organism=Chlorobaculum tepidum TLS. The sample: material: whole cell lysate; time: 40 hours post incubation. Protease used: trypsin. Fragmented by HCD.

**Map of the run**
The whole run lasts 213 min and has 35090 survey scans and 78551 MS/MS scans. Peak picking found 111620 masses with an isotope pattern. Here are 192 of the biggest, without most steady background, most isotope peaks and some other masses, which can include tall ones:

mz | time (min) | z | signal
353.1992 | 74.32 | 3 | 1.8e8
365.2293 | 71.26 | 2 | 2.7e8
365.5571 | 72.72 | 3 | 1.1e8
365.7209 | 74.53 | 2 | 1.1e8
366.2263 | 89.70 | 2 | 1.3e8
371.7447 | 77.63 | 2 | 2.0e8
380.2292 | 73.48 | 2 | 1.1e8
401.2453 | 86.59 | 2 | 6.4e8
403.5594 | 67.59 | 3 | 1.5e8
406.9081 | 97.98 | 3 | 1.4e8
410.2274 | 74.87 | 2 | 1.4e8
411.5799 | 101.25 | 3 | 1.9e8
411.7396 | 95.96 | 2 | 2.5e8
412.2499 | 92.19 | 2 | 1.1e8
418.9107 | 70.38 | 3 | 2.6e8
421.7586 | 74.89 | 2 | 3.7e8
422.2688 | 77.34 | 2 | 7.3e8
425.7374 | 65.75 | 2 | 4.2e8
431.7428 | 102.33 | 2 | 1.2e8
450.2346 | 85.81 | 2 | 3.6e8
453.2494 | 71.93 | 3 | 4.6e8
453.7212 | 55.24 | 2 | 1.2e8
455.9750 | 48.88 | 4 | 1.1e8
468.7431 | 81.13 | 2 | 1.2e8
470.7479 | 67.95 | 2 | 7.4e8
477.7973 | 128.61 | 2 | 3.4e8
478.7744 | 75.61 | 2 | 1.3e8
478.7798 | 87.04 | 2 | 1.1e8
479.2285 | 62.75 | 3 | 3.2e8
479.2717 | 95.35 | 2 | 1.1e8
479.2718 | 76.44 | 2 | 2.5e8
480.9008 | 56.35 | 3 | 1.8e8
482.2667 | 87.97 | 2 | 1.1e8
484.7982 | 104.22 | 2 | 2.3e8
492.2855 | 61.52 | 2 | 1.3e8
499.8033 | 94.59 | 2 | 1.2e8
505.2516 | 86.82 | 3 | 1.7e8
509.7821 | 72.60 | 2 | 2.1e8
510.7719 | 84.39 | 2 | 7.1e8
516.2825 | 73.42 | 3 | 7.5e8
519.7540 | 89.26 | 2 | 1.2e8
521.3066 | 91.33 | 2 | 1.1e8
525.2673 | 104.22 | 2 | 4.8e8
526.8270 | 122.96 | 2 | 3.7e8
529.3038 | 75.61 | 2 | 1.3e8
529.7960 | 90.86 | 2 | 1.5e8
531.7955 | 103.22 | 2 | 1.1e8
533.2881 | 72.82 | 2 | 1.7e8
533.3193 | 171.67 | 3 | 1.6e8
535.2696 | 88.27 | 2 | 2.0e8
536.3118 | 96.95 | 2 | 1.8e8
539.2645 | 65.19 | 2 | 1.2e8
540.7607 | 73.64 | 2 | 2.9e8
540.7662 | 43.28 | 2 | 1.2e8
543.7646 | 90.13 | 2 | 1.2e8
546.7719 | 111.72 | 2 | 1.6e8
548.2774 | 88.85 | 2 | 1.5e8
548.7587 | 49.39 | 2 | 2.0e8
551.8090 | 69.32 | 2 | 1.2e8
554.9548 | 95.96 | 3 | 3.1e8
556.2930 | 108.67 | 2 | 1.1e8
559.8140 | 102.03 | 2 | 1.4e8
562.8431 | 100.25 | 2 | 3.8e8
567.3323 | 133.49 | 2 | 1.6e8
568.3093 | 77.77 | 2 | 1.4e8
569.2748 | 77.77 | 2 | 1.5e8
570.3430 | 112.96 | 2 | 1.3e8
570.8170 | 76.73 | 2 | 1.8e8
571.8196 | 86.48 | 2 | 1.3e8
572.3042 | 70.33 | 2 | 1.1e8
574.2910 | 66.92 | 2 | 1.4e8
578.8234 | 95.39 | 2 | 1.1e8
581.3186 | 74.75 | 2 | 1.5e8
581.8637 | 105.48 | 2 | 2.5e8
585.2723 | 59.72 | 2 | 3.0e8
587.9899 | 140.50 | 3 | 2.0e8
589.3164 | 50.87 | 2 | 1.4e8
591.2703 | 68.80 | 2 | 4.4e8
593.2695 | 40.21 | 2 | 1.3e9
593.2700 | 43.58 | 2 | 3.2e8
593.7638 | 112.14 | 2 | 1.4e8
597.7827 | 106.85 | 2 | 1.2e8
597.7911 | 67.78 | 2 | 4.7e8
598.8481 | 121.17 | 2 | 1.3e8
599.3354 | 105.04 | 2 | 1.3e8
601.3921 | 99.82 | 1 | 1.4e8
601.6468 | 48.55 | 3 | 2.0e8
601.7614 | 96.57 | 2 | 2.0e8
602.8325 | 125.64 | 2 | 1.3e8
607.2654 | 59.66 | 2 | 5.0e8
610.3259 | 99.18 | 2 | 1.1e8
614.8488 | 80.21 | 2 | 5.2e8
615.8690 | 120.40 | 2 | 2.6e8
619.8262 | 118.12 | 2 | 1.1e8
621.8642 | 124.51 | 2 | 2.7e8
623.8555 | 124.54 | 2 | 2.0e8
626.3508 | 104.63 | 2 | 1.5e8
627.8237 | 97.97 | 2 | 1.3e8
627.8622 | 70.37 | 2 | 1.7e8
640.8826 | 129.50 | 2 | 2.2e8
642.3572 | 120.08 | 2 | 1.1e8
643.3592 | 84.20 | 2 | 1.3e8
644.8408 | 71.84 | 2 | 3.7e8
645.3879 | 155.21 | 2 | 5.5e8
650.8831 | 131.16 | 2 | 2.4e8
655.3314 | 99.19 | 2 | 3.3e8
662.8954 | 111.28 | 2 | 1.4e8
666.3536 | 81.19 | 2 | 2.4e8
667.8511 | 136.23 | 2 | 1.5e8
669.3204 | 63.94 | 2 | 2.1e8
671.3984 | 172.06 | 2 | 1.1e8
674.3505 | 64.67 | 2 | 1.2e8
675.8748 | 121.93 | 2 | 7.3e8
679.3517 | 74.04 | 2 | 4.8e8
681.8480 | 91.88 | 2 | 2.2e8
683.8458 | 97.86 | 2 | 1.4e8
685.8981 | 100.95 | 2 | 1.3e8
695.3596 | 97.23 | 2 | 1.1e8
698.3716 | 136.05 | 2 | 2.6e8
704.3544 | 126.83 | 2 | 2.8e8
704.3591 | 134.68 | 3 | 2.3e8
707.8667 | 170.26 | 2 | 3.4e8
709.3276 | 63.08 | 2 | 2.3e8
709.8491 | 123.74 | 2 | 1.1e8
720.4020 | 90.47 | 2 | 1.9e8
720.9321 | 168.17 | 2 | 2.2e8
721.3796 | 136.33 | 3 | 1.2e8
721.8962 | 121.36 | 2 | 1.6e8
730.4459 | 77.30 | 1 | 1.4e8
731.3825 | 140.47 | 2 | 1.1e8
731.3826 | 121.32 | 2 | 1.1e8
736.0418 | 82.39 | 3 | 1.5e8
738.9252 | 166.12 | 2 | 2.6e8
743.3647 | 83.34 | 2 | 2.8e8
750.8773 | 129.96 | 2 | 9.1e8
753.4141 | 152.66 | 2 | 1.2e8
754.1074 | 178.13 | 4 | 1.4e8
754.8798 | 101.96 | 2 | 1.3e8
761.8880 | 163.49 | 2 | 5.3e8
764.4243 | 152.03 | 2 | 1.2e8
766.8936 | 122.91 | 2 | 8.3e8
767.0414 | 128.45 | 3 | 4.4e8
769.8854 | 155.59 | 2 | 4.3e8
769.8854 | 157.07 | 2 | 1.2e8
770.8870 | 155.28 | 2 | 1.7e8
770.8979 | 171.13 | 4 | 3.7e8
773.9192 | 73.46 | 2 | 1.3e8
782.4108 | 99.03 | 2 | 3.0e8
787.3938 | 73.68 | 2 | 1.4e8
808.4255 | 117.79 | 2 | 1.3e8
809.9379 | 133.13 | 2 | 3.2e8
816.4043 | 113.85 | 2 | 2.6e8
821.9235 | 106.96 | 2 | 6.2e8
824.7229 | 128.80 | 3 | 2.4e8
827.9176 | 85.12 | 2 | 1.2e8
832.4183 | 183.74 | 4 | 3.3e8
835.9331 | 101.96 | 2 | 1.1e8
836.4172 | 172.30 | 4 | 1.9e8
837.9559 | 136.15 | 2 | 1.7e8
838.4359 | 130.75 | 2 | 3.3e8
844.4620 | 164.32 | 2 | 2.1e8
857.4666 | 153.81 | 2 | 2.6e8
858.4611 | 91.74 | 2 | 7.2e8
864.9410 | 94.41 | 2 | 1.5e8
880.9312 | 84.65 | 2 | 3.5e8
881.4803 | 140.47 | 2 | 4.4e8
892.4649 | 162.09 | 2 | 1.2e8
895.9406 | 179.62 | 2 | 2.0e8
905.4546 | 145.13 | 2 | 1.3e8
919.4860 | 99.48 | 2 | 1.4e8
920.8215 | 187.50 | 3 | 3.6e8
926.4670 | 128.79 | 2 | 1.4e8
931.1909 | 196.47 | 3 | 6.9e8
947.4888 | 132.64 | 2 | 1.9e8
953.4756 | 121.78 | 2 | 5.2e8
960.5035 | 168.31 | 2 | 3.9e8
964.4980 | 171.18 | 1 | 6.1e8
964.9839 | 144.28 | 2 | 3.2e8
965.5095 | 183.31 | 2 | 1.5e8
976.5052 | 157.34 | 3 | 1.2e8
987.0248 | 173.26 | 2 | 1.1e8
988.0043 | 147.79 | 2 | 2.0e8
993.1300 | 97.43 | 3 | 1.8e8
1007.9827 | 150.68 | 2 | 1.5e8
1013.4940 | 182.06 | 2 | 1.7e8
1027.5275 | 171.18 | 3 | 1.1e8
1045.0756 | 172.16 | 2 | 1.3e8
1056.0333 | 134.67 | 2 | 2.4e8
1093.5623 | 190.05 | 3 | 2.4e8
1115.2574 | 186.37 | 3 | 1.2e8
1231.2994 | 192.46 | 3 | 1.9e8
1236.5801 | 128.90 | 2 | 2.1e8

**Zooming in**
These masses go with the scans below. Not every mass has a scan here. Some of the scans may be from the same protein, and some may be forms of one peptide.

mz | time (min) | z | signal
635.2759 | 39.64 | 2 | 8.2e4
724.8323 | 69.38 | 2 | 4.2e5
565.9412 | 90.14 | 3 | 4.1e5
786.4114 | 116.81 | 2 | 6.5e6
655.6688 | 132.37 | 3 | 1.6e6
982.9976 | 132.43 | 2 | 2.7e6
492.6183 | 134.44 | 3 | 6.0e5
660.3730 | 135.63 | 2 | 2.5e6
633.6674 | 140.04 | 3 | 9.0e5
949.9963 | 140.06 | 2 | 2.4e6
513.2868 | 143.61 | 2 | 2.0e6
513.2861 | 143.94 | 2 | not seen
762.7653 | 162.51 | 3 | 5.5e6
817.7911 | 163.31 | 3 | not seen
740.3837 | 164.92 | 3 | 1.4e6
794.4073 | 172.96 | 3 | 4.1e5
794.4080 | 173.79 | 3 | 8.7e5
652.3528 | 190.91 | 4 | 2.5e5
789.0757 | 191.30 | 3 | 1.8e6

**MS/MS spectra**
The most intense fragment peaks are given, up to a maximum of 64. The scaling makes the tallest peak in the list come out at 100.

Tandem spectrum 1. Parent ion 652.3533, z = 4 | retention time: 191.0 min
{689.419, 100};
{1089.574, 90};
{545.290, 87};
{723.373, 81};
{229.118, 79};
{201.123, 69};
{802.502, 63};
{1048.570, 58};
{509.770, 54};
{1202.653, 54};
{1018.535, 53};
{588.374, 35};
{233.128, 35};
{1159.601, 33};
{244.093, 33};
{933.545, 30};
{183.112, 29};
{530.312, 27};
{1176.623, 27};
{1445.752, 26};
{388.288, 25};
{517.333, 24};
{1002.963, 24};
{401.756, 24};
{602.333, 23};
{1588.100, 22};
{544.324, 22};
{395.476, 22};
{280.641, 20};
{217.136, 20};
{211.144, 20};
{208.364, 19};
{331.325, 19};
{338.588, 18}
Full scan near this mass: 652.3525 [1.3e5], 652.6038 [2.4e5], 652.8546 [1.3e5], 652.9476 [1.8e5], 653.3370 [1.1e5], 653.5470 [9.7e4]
Interpreted peaks:
mz,ion
388.288,y3 +KLK
517.333,y4 +E
588.374,y5 +A
689.419,y6 +T
802.502,y7 +L
401.756,y7^2+
933.545,y8 +M
1048.570,y9 +D
1176.623,y10 +Q
229.118,b2 +ID
1159.601,y10-NH3
201.123,a2
211.144,internal-PL
244.093,internal-QD
530.312,internal-PYLR
Candidate: IDPYLRPLYDALQDMLTAEKLK
Posterior probability: 0.80
Close rivals: IDPYLRPYLDALQDMLTAEKLK - 0.05

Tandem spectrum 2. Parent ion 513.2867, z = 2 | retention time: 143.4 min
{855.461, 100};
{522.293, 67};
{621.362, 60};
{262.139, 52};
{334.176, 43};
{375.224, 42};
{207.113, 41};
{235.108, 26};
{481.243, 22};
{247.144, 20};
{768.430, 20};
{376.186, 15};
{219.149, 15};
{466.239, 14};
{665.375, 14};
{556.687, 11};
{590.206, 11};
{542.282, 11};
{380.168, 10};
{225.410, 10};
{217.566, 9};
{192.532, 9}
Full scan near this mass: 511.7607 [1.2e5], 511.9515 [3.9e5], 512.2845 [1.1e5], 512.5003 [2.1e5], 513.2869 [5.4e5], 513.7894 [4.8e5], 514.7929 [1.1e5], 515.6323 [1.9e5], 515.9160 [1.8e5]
Interpreted peaks:
mz,ion
262.139,y2 +DK
375.224,y3 +L
522.293,y4 +F
621.362,y5 +V
768.430,y6 +F
855.461,y7 +S
207.113,internal-SF-CO
219.149,internal-FV-CO
235.108,internal-SF
247.144,internal-FV
334.176,internal-SFV
376.186,internal-FLD
481.243,internal-SFVF
Candidate: GISFVFLDK
Posterior probability: 0.99

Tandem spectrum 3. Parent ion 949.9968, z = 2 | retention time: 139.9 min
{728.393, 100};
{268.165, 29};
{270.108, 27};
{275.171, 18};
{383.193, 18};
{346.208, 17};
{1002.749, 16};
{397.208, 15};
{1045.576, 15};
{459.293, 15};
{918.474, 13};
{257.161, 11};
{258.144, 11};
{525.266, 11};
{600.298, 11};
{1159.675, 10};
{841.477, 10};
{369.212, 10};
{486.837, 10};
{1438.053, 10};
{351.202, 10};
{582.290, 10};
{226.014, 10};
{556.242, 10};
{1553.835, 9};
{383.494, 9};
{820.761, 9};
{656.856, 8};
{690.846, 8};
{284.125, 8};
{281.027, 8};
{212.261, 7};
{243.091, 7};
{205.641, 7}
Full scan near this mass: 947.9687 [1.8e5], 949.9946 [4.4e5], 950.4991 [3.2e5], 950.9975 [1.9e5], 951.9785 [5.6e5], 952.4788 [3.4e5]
Interpreted peaks:
mz,ion
275.171,y2 +QK
346.208,y3 +A
459.293,y4 +L
728.393,y7 +PGD
841.477,y8 +L
1045.576,y10 +GF
268.165,b3 +PAV
397.208,b4 +E
525.266,b6 +AG
257.161,y2-H2O
258.144,y2-NH3
369.212,a4
270.108,internal-PGD
383.193,internal-LPGD
582.290,internal-PGDLAQ
Candidate: PAVEAGESLGFLPGDLAQK
Posterior probability: 0.99

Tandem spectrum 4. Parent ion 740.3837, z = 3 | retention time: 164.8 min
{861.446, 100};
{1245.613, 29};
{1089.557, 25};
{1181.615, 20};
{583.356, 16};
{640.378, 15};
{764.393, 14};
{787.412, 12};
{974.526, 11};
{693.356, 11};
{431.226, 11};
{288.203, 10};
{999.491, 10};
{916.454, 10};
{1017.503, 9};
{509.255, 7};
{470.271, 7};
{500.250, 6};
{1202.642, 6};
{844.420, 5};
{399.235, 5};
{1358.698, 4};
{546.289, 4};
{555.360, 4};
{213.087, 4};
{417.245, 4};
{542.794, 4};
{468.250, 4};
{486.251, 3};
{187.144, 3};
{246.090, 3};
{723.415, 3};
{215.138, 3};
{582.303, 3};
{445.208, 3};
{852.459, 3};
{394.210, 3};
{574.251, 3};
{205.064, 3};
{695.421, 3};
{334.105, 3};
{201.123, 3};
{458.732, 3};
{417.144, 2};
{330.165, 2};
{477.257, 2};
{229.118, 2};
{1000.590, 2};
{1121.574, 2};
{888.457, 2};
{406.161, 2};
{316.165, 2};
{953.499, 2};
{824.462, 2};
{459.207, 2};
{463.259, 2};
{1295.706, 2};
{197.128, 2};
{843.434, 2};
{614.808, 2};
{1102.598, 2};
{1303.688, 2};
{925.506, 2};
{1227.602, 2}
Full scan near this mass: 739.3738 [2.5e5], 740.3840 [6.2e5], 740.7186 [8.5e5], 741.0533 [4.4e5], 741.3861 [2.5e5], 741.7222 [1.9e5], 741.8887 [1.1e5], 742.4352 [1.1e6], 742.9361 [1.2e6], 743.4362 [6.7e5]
Interpreted peaks:
mz,ion
288.203,y2 +LR
417.245,y3 +E
546.289,y4 +E
693.356,y5 +F
764.393,y6 +A
861.446,y7 +P
431.226,y7^2+
974.526,y8 +I
1089.557,y9 +D
1202.642,y10 +I
1303.688,y11 +T
399.235,b3 +RLE
470.271,b4 +A
583.356,b5 +L
640.378,b6 +G
787.412,b7 +M(ox)
394.210,b7^2+
916.454,b8 +E
458.732,b8^2+
1017.503,b9 +T
509.255,b9^2+
1245.613,b11 +ID
1358.698,b12 +I
843.434,y7-H2O
844.420,y7-NH3
723.415,b7-CH4SO
852.459,b8-CH4SO
953.499,b9-CH4SO
999.491,b9-H2O
500.250,b9-H2O^2+
1181.615,b11-CH4SO
1227.602,b11-H2O
555.360,a5
888.457,a8
187.144,internal-TI-CO
197.128,internal-TI-H2O
201.123,internal-ID-CO
205.064,internal-GM(ox)
215.138,internal-TI
229.118,internal-ID
316.165,internal-PAF
330.165,internal-TID
334.105,internal-GM(ox)E
406.161,internal-FEE
445.208,internal-PAFE
459.207,internal-ETID
574.251,internal-PAFEE
Candidate: RLEALGM(ox)ETIDIPAFEELR
Posterior probability: 0.99

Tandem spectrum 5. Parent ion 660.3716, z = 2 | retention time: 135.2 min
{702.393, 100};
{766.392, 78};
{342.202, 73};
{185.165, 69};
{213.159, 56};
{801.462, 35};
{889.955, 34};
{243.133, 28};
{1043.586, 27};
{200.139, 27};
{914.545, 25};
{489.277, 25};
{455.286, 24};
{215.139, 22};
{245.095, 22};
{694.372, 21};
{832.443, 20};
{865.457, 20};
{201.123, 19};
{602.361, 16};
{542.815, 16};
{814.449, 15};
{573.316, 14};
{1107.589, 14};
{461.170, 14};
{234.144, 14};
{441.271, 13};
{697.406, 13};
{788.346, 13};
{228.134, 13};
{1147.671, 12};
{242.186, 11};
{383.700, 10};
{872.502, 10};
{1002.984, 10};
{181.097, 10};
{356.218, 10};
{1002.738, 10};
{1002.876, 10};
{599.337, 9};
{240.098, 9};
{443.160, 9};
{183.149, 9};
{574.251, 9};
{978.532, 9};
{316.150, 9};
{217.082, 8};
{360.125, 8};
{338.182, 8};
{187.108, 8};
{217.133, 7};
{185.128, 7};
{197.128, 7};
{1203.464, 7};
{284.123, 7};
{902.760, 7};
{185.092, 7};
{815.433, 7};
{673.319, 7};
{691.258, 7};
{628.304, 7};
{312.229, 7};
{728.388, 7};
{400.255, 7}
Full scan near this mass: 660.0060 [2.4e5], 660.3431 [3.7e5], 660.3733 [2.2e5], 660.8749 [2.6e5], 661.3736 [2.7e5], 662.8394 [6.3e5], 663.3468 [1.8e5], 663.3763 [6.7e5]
Interpreted peaks:
mz,ion
766.392,y6
383.700,y6^2+
865.457,y7 +V
978.532,y8 +I
1107.589,y9 +E
213.159,b2 +VI
342.202,b3 +E
455.286,b4 +I
702.393,y6-CH4SO
801.462,y7-CH4SO
914.545,y8-CH4SO
1043.586,y9-CH4SO
185.165,a2
356.218,internal-IEI
Candidate: VIEIVPLAYM(ox)R
Posterior probability: 0.90
Further peaks fit a co-eluting peptide: VTHLFVPM(ox)ASGAM(ox)ISGIGR, charge 3, m/z 659.34; its peaks: b2 201.123, b3 338.182, y5 489.277, y6 602.361, b6 697.406

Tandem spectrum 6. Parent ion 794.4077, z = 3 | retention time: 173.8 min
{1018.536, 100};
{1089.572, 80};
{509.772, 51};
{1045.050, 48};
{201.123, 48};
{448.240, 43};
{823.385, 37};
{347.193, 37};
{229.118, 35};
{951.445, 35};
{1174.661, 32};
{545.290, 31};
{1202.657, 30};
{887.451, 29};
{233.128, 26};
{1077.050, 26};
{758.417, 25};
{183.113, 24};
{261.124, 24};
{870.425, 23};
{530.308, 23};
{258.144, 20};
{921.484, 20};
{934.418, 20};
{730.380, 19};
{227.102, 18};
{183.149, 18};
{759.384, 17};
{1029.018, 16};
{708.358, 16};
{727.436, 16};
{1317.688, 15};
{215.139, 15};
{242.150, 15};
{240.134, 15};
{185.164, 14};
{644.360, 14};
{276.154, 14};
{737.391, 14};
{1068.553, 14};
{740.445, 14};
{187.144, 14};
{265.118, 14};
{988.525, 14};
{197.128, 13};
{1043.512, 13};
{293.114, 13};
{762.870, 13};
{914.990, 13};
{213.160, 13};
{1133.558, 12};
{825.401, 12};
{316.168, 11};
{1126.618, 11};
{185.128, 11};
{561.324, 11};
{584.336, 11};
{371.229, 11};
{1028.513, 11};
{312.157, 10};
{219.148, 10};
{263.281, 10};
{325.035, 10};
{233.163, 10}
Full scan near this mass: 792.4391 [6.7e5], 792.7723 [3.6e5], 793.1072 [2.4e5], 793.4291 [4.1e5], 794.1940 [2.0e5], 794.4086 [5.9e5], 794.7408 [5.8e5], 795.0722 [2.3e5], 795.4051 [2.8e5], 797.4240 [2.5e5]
Interpreted peaks:
mz,ion
276.154,y2 +EK
347.193,y3 +A
448.240,y4 +T
561.324,y5 +L
708.358,y6 +M(ox)
823.385,y7 +D
951.445,y8 +Q
1077.050,y18^2+
229.118,b2 +ID
758.417,b6
1317.688,b11
258.144,y2-H2O
644.360,y6-CH4SO
759.384,y7-CH4SO
887.451,y8-CH4SO
934.418,y8-NH3
1045.050,y18-CH4SO^2+
201.123,a2
530.308,internal-PYLR
740.445,internal-PYLRPL
Candidate: IDPYLRPLYDALQDM(ox)LTAEK
Posterior probability: 0.85
Close rivals: IDPYLRPYLDALQDM(ox)LTAEK - 0.10

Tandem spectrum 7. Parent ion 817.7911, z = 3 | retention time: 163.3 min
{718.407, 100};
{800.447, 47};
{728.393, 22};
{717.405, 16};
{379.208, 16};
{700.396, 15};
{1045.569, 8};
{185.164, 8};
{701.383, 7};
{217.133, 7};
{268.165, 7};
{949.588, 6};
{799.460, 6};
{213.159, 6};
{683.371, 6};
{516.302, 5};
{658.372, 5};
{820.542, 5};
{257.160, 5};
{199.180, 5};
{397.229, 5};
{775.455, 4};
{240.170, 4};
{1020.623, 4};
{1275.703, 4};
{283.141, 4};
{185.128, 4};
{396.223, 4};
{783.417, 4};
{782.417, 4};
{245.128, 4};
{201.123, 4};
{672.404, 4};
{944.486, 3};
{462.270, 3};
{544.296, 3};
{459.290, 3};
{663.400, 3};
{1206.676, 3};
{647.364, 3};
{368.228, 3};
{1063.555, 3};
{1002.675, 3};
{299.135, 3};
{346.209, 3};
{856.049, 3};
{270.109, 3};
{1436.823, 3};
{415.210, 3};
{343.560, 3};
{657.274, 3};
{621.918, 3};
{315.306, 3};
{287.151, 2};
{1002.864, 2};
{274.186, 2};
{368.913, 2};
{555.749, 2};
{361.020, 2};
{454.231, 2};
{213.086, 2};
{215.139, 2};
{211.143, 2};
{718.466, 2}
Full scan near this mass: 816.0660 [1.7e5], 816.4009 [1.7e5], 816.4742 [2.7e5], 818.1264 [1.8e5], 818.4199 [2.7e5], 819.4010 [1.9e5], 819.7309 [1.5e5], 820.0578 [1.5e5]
Compared with scan 3, this peptide measures about 552.37 Da heavier. Shared peaks include scan 3's y3, y4, y7 and y10. Shifted by that mass: scan 3's b3 to 820.542 (b8 here), b4 to 949.588 (b9 here).
Interpreted peaks:
mz,ion
346.209,y3 +AQK
459.290,y4 +L
728.393,y7 +PGD
1045.569,y10 +GFL
1063.555,y21^2+
213.159,b2 +IV
820.542,b8
949.588,b9 +E
1020.623,b10 +A
1206.676,b12 +GE
647.364,b13^2+ +S
257.160,y2-H2O
1275.703,b13-H2O
185.164,a2
Candidate: IVLARPAVEAGESLGFLPGDLAQK
Posterior probability: 0.90

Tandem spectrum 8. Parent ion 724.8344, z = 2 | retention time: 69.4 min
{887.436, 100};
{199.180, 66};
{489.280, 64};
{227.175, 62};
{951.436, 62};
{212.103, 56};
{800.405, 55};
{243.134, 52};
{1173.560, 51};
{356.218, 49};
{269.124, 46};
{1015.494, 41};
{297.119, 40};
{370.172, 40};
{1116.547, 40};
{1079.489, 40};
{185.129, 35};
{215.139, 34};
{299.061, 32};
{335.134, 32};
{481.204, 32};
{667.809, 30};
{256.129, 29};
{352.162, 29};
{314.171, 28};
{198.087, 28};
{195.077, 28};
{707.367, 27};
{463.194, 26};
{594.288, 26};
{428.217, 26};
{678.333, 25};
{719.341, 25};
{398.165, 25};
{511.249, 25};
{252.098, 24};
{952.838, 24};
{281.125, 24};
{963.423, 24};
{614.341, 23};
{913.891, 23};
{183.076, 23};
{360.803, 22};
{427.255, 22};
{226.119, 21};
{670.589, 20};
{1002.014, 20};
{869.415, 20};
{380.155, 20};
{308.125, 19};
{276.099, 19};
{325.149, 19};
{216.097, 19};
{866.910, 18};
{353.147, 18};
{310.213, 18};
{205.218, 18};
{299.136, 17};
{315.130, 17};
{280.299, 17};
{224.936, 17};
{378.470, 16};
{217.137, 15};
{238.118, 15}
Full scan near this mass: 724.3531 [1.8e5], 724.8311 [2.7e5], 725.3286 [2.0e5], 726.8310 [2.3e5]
Interpreted peaks:
mz,ion
678.333,y5
951.436,y8 +SGE
1079.489,y9 +Q
667.809,y12^2+ +PGT
212.103,b2 +NP
269.124,b3 +G
370.172,b4 +T
614.341,y5-CH4SO
800.405,y7-CH4SO
887.436,y8-CH4SO
1015.494,y9-CH4SO
1116.547,y10-CH4SO
1173.560,y11-CH4SO
195.077,b2-NH3
252.098,b3-NH3
352.162,b4-H2O
353.147,b4-NH3
481.204,b5-NH3
238.118,internal-PGT-H2O
256.129,internal-PGT
Candidate: NPGTQSGEWM(ox)AVR
Posterior probability: 0.99

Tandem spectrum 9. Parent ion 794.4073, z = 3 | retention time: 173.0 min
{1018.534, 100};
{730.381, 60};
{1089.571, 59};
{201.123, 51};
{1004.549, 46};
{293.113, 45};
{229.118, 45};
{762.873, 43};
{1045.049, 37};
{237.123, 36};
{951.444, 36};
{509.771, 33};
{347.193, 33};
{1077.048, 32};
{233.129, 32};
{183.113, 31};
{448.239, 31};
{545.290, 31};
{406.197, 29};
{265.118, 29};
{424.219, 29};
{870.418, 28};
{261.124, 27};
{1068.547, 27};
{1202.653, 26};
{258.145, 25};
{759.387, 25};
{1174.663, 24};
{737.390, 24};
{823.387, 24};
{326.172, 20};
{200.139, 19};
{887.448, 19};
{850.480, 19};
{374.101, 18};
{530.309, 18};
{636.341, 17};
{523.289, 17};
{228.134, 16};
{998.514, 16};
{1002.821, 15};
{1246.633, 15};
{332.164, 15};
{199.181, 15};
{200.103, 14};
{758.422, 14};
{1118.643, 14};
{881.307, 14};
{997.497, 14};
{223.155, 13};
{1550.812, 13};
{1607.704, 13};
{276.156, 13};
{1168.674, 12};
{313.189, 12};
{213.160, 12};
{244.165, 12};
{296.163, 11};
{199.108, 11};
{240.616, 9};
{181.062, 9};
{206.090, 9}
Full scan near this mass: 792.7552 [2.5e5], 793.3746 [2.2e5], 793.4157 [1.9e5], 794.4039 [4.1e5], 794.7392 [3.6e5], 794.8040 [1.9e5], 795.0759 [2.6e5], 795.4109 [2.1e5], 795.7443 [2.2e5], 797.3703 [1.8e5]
The same precursor as scan 6. Shared peaks include that scan's b2, b6, y2, y3, y4, y7, y8 and y18^2+.
Interpreted peaks:
mz,ion
276.156,y2 +EK
347.193,y3 +A
448.239,y4 +T
823.387,y7 +DM(ox)L
951.444,y8 +Q
1077.048,y18^2+
229.118,b2 +ID
326.172,b3 +P
758.422,b6 +YLR
1246.633,b10
258.145,y2-H2O
759.387,y7-CH4SO
887.448,y8-CH4SO
1045.049,y18-CH4SO^2+
1068.547,y18-NH3^2+
201.123,a2
313.189,internal-ALQ
530.309,internal-PYLR
Candidate: IDPYLRPLYDALQDM(ox)LTAEK
Posterior probability: 0.80
Close rivals: IDPYLRPYLDALQDM(ox)LTAEK - 0.10

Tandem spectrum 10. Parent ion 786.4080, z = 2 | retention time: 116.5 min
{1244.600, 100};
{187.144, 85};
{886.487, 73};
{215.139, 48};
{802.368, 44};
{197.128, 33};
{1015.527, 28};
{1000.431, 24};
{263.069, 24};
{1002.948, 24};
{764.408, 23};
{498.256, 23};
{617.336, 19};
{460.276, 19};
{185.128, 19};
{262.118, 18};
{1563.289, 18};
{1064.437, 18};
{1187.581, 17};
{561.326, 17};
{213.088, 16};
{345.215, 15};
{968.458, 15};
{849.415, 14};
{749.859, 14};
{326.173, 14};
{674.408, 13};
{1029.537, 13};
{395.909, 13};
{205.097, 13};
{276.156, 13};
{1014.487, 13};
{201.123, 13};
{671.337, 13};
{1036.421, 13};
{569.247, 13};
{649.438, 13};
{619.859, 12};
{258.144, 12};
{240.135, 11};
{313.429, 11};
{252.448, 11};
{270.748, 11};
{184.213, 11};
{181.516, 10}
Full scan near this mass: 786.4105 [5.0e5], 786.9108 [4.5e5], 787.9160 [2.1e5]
Interpreted peaks:
mz,ion
276.156,y2 +EK
460.276,y4 +AI
561.326,y5 +T
674.408,y6 +L
886.487,y8 +PD
1015.527,y9 +E
1187.581,y11 +GD
1244.600,y12 +G
215.139,b2 +IT
258.144,y2-H2O
197.128,b2-H2O
187.144,a2
185.128,internal-AI
213.088,internal-PD
326.173,internal-PDL
498.256,internal-PDLTA
Candidate: ITIGGDEPDLTAIEK
Posterior probability: 0.99

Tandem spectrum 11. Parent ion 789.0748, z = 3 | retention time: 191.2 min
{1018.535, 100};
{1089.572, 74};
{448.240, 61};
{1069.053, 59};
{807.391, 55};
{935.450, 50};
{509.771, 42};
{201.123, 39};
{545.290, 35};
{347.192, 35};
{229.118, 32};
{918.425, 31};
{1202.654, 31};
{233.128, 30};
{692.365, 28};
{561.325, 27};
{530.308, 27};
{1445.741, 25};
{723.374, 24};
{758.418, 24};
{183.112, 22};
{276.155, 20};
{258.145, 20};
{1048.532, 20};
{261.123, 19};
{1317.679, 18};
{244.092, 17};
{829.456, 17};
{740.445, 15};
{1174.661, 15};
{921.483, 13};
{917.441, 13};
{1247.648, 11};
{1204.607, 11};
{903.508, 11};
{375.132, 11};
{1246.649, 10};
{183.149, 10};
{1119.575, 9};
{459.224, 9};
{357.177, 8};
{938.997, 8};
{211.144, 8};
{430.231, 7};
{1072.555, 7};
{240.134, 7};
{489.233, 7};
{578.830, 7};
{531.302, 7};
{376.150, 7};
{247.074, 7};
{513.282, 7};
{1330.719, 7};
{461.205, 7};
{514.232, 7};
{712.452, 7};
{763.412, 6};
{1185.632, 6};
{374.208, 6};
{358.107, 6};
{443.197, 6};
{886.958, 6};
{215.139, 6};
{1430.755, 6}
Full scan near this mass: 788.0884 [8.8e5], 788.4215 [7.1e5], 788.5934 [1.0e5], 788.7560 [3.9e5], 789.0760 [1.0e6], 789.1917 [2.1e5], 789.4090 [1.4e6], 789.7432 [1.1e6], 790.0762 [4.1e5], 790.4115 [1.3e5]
Compared with scan 6, this peptide measures about 16.00 Da lighter. Recurring here: that scan's b2, b6, b11, y2, y3, y4 and y5. Shifted by that mass, divided by the ion's charge: that scan's y6 to 692.365, y7 to 807.391, y8 to 935.450, y18^2+ to 1069.053.
Interpreted peaks:
mz,ion
276.155,y2 +EK
347.192,y3 +A
448.240,y4 +T
561.325,y5 +L
692.365,y6 +M
807.391,y7 +D
935.450,y8 +Q
1048.532,y9 +L
1119.575,y10 +A
938.997,y16^2+
1069.053,y18^2+ +PY
229.118,b2 +ID
489.233,b4 +PY
758.418,b6 +LR
1246.649,b10
1317.679,b11 +A
1430.755,b12 +L
258.145,y2-H2O
430.231,y4-H2O
917.441,y8-H2O
918.425,y8-NH3
459.224,y8-H2O^2+
201.123,a2
183.149,internal-PL-CO
211.144,internal-PL
215.139,internal-LT
233.128,internal-PY-CO
244.092,internal-QD
247.074,internal-DM
261.123,internal-PY
357.177,internal-LQD
374.208,internal-PYL
375.132,internal-QDM
376.150,internal-DPY
461.205,internal-DMLT
530.308,internal-PYLR
740.445,internal-PYLRPL
1247.648,b10 isotope
Candidate: IDPYLRPLYDALQDMLTAEK
Posterior probability: 0.85
Close rivals: IDPYLRPYLDALQDMLTAEK - 0.15

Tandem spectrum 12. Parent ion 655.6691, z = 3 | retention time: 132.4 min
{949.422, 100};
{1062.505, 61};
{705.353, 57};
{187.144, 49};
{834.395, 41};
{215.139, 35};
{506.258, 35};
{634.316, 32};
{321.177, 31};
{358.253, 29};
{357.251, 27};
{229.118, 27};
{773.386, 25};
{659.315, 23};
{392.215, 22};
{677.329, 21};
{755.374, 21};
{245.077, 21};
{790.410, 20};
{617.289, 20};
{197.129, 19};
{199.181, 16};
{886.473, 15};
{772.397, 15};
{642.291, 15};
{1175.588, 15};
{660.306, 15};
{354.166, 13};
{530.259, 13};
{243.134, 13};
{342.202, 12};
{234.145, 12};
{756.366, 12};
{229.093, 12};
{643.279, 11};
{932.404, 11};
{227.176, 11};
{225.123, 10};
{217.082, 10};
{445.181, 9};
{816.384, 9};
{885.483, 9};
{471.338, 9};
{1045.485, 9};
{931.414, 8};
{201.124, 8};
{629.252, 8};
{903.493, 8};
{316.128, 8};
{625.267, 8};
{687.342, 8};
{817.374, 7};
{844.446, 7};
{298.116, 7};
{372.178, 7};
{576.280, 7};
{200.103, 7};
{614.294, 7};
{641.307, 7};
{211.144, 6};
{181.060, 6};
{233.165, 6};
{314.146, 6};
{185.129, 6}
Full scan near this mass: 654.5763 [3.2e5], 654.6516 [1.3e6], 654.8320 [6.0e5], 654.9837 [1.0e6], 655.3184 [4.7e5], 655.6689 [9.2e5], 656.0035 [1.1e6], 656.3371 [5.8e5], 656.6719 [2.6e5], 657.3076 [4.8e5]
Interpreted peaks:
mz,ion
234.145,y2 +SK
321.177,y3 +S
392.215,y4 +A
506.258,y5 +N
634.316,y6 +Q
705.353,y7 +A
834.395,y8 +E
949.422,y9 +D
1062.505,y10 +L
1175.588,y11 +I
215.139,b2 +TL
530.259,b5 +NNS
677.329,b6 +F
790.410,b7 +I
903.493,b8 +I
617.289,y6-NH3
687.342,y7-H2O
816.384,y8-H2O
817.374,y8-NH3
931.414,y9-H2O
932.404,y9-NH3
1045.485,y10-NH3
197.129,b2-H2O
659.315,b6-H2O
660.306,b6-NH3
772.397,b7-H2O
773.386,b7-NH3
885.483,b8-H2O
886.473,b8-NH3
187.144,a2
199.181,internal-II-CO
200.103,internal-AQ
201.124,internal-LD-CO
217.082,internal-DE-CO
227.176,internal-II
229.093,internal-NN
229.118,internal-LD
245.077,internal-DE
298.116,internal-NNS-H2O
314.146,internal-AQN
316.128,internal-NNS
342.202,internal-ILD
Candidate: TLNNSFIILDEAQNASSK
Posterior probability: 0.99

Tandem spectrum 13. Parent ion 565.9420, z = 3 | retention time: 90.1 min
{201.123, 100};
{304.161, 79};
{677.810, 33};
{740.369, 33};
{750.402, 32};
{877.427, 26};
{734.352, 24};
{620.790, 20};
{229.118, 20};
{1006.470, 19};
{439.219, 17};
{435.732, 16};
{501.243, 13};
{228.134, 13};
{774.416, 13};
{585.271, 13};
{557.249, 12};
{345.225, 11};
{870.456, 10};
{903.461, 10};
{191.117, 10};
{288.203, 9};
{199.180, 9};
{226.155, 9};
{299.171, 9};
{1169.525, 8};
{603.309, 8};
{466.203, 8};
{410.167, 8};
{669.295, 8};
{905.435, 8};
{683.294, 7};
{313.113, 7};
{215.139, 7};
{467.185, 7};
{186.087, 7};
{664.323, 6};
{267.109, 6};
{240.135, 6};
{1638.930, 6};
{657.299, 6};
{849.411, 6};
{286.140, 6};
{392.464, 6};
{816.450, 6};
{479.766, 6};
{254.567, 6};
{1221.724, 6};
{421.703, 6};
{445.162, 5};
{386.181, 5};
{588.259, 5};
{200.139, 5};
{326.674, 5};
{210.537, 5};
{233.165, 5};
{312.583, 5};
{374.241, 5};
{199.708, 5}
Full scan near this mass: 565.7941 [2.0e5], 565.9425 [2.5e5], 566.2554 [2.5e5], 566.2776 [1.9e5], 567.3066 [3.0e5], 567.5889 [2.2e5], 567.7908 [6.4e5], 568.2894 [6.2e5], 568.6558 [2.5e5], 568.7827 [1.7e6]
Interpreted peaks:
mz,ion
288.203,y2 +LR
345.225,y3 +G
603.309,y5 +EE
740.369,y6 +H
877.427,y7 +H
439.219,y7^2+
1006.470,y8 +E
1169.525,y9 +Y
585.271,y9^2+
620.790,y10^2+ +A
677.810,y11^2+ +N
734.352,y12^2+ +I
229.118,b2 +DI
669.295,y11-NH3^2+
201.123,a2
186.087,internal-NA
200.139,internal-IN-CO
228.134,internal-IN
267.109,internal-EH
299.171,internal-INA
Candidate: DIINAYEHHEEGLR
Posterior probability: 0.99

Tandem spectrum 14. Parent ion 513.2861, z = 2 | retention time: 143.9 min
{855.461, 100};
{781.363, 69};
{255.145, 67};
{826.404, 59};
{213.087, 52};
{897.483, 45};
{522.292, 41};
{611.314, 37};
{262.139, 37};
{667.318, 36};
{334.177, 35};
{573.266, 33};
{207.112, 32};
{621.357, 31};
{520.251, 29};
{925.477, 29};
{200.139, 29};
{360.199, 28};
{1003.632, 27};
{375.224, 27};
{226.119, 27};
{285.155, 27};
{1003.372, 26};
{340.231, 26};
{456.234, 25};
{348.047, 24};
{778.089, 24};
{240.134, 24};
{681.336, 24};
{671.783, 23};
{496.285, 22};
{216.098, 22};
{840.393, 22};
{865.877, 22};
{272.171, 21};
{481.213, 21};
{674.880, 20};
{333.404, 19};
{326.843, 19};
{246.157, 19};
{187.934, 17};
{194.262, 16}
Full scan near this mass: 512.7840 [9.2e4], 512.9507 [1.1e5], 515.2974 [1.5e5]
The same precursor as scan 2. Shared peaks include scan 2's y2, y3, y4, y5 and y7.
Interpreted peaks:
mz,ion
262.139,y2 +DK
375.224,y3 +L
522.292,y4 +F
621.357,y5 +V
855.461,y7 +SF
240.134,b3-H2O
Candidate: GISFVFLDK
Posterior probability: 0.99

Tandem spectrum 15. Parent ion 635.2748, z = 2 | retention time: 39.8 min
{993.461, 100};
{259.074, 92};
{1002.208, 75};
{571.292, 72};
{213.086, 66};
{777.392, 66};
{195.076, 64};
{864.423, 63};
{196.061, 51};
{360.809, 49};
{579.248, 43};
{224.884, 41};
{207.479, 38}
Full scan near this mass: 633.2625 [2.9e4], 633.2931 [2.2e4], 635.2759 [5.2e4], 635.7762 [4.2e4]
Interpreted peaks:
mz,ion
777.392,y7
864.423,y8 +S
993.461,y9 +E
213.086,b2-CH4SO
259.074,b2-H2O
Candidate: EM(ox)ESGLM(ox)NAQK
Posterior probability: 0.90

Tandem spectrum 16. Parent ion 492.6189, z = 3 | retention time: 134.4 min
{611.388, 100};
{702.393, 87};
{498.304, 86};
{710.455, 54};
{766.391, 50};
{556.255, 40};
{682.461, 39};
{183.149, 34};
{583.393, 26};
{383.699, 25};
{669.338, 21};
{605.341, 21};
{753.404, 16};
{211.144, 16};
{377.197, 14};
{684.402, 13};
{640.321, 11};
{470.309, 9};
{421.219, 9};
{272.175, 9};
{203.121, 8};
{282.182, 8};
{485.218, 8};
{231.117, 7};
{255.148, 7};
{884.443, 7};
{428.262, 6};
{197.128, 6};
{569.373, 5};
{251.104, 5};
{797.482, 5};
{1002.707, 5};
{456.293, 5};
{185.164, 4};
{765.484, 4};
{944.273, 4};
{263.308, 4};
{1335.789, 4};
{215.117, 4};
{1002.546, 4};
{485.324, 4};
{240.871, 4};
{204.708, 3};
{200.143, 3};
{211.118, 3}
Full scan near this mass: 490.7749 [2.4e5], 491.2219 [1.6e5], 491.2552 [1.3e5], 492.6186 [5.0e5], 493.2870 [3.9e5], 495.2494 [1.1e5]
Compared with scan 5, this peptide measures about 156.11 Da heavier. Recurring here: scan 5's y6 and y6^2+. Shifted by that mass: that scan's b3 to 498.304 (b4 here), b4 to 611.388 (b5 here).
Interpreted peaks:
mz,ion
485.218,y3 +YM(ox)R
556.255,y4 +A
669.338,y5 +L
766.391,y6 +P
383.699,y6^2+
498.304,b4
611.388,b5 +I
710.455,b6 +V
421.219,y3-CH4SO
605.341,y5-CH4SO
702.393,y6-CH4SO
470.309,a4
583.393,a5
682.461,a6
183.149,internal-PL-CO
197.128,internal-VP
211.144,internal-PL
282.182,internal-PLA
Candidate: RVIEIVPLAYM(ox)R
Posterior probability: 0.99

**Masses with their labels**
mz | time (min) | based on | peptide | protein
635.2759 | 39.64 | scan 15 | EM(ox)ESGLM(ox)NAQK | PhoH-like protein (Q8KCZ8)
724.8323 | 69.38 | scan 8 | NPGTQSGEWM(ox)AVR | ispH
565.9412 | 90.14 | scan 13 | DIINAYEHHEEGLR | PhoH-like protein (Q8KCZ8)
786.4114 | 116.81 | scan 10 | ITIGGDEPDLTAIEK | PhoH-like protein (Q8KCZ8)
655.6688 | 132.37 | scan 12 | TLNNSFIILDEAQNASSK | PhoH-like protein (Q8KCZ8)
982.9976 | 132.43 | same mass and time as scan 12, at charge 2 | TLNNSFIILDEAQNASSK | PhoH-like protein (Q8KCZ8)
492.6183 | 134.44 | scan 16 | RVIEIVPLAYM(ox)R | PhoH-like protein (Q8KCZ8)
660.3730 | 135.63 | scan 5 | VIEIVPLAYM(ox)R | PhoH-like protein (Q8KCZ8)
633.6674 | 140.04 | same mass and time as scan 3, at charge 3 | PAVEAGESLGFLPGDLAQK | PhoH-like protein (Q8KCZ8)
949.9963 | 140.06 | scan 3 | PAVEAGESLGFLPGDLAQK | PhoH-like protein (Q8KCZ8)
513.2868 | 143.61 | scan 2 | GISFVFLDK | PhoH-like protein (Q8KCZ8)
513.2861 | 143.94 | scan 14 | GISFVFLDK | PhoH-like protein (Q8KCZ8)
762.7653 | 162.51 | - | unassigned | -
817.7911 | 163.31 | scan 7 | IVLARPAVEAGESLGFLPGDLAQK | PhoH-like protein (Q8KCZ8)
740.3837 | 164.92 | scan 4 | RLEALGM(ox)ETIDIPAFEELR | ispH
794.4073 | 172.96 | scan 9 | IDPYLRPLYDALQDM(ox)LTAEK (uncertain) | PhoH-like protein (Q8KCZ8), if the peptide is right
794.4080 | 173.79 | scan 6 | IDPYLRPLYDALQDM(ox)LTAEK | PhoH-like protein (Q8KCZ8)
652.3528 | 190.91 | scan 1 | IDPYLRPLYDALQDMLTAEKLK (uncertain) | PhoH-like protein (Q8KCZ8), if the peptide is right
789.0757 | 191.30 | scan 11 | IDPYLRPLYDALQDMLTAEK | PhoH-like protein (Q8KCZ8)

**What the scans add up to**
- Scans 2, 3, 5, 6, 7, 10, 11, 12, 13, 14, 15 and 16: 10 peptides of PhoH-like protein (CT1259, Q8KCZ8). These scans cover residues 43-57, 160-203, 211-222, 225-242, 271-281, 288-296 and 307-320 of its 329 residues. Scans 1 and 9 may belong here too.
- Scans 4 and 8: 2 peptides of 4-hydroxy-3-methylbut-2-enyl diphosphate reductase (ispH, Q8KFN9). These scans cover residues 48-66 and 193-205 of its 332 residues.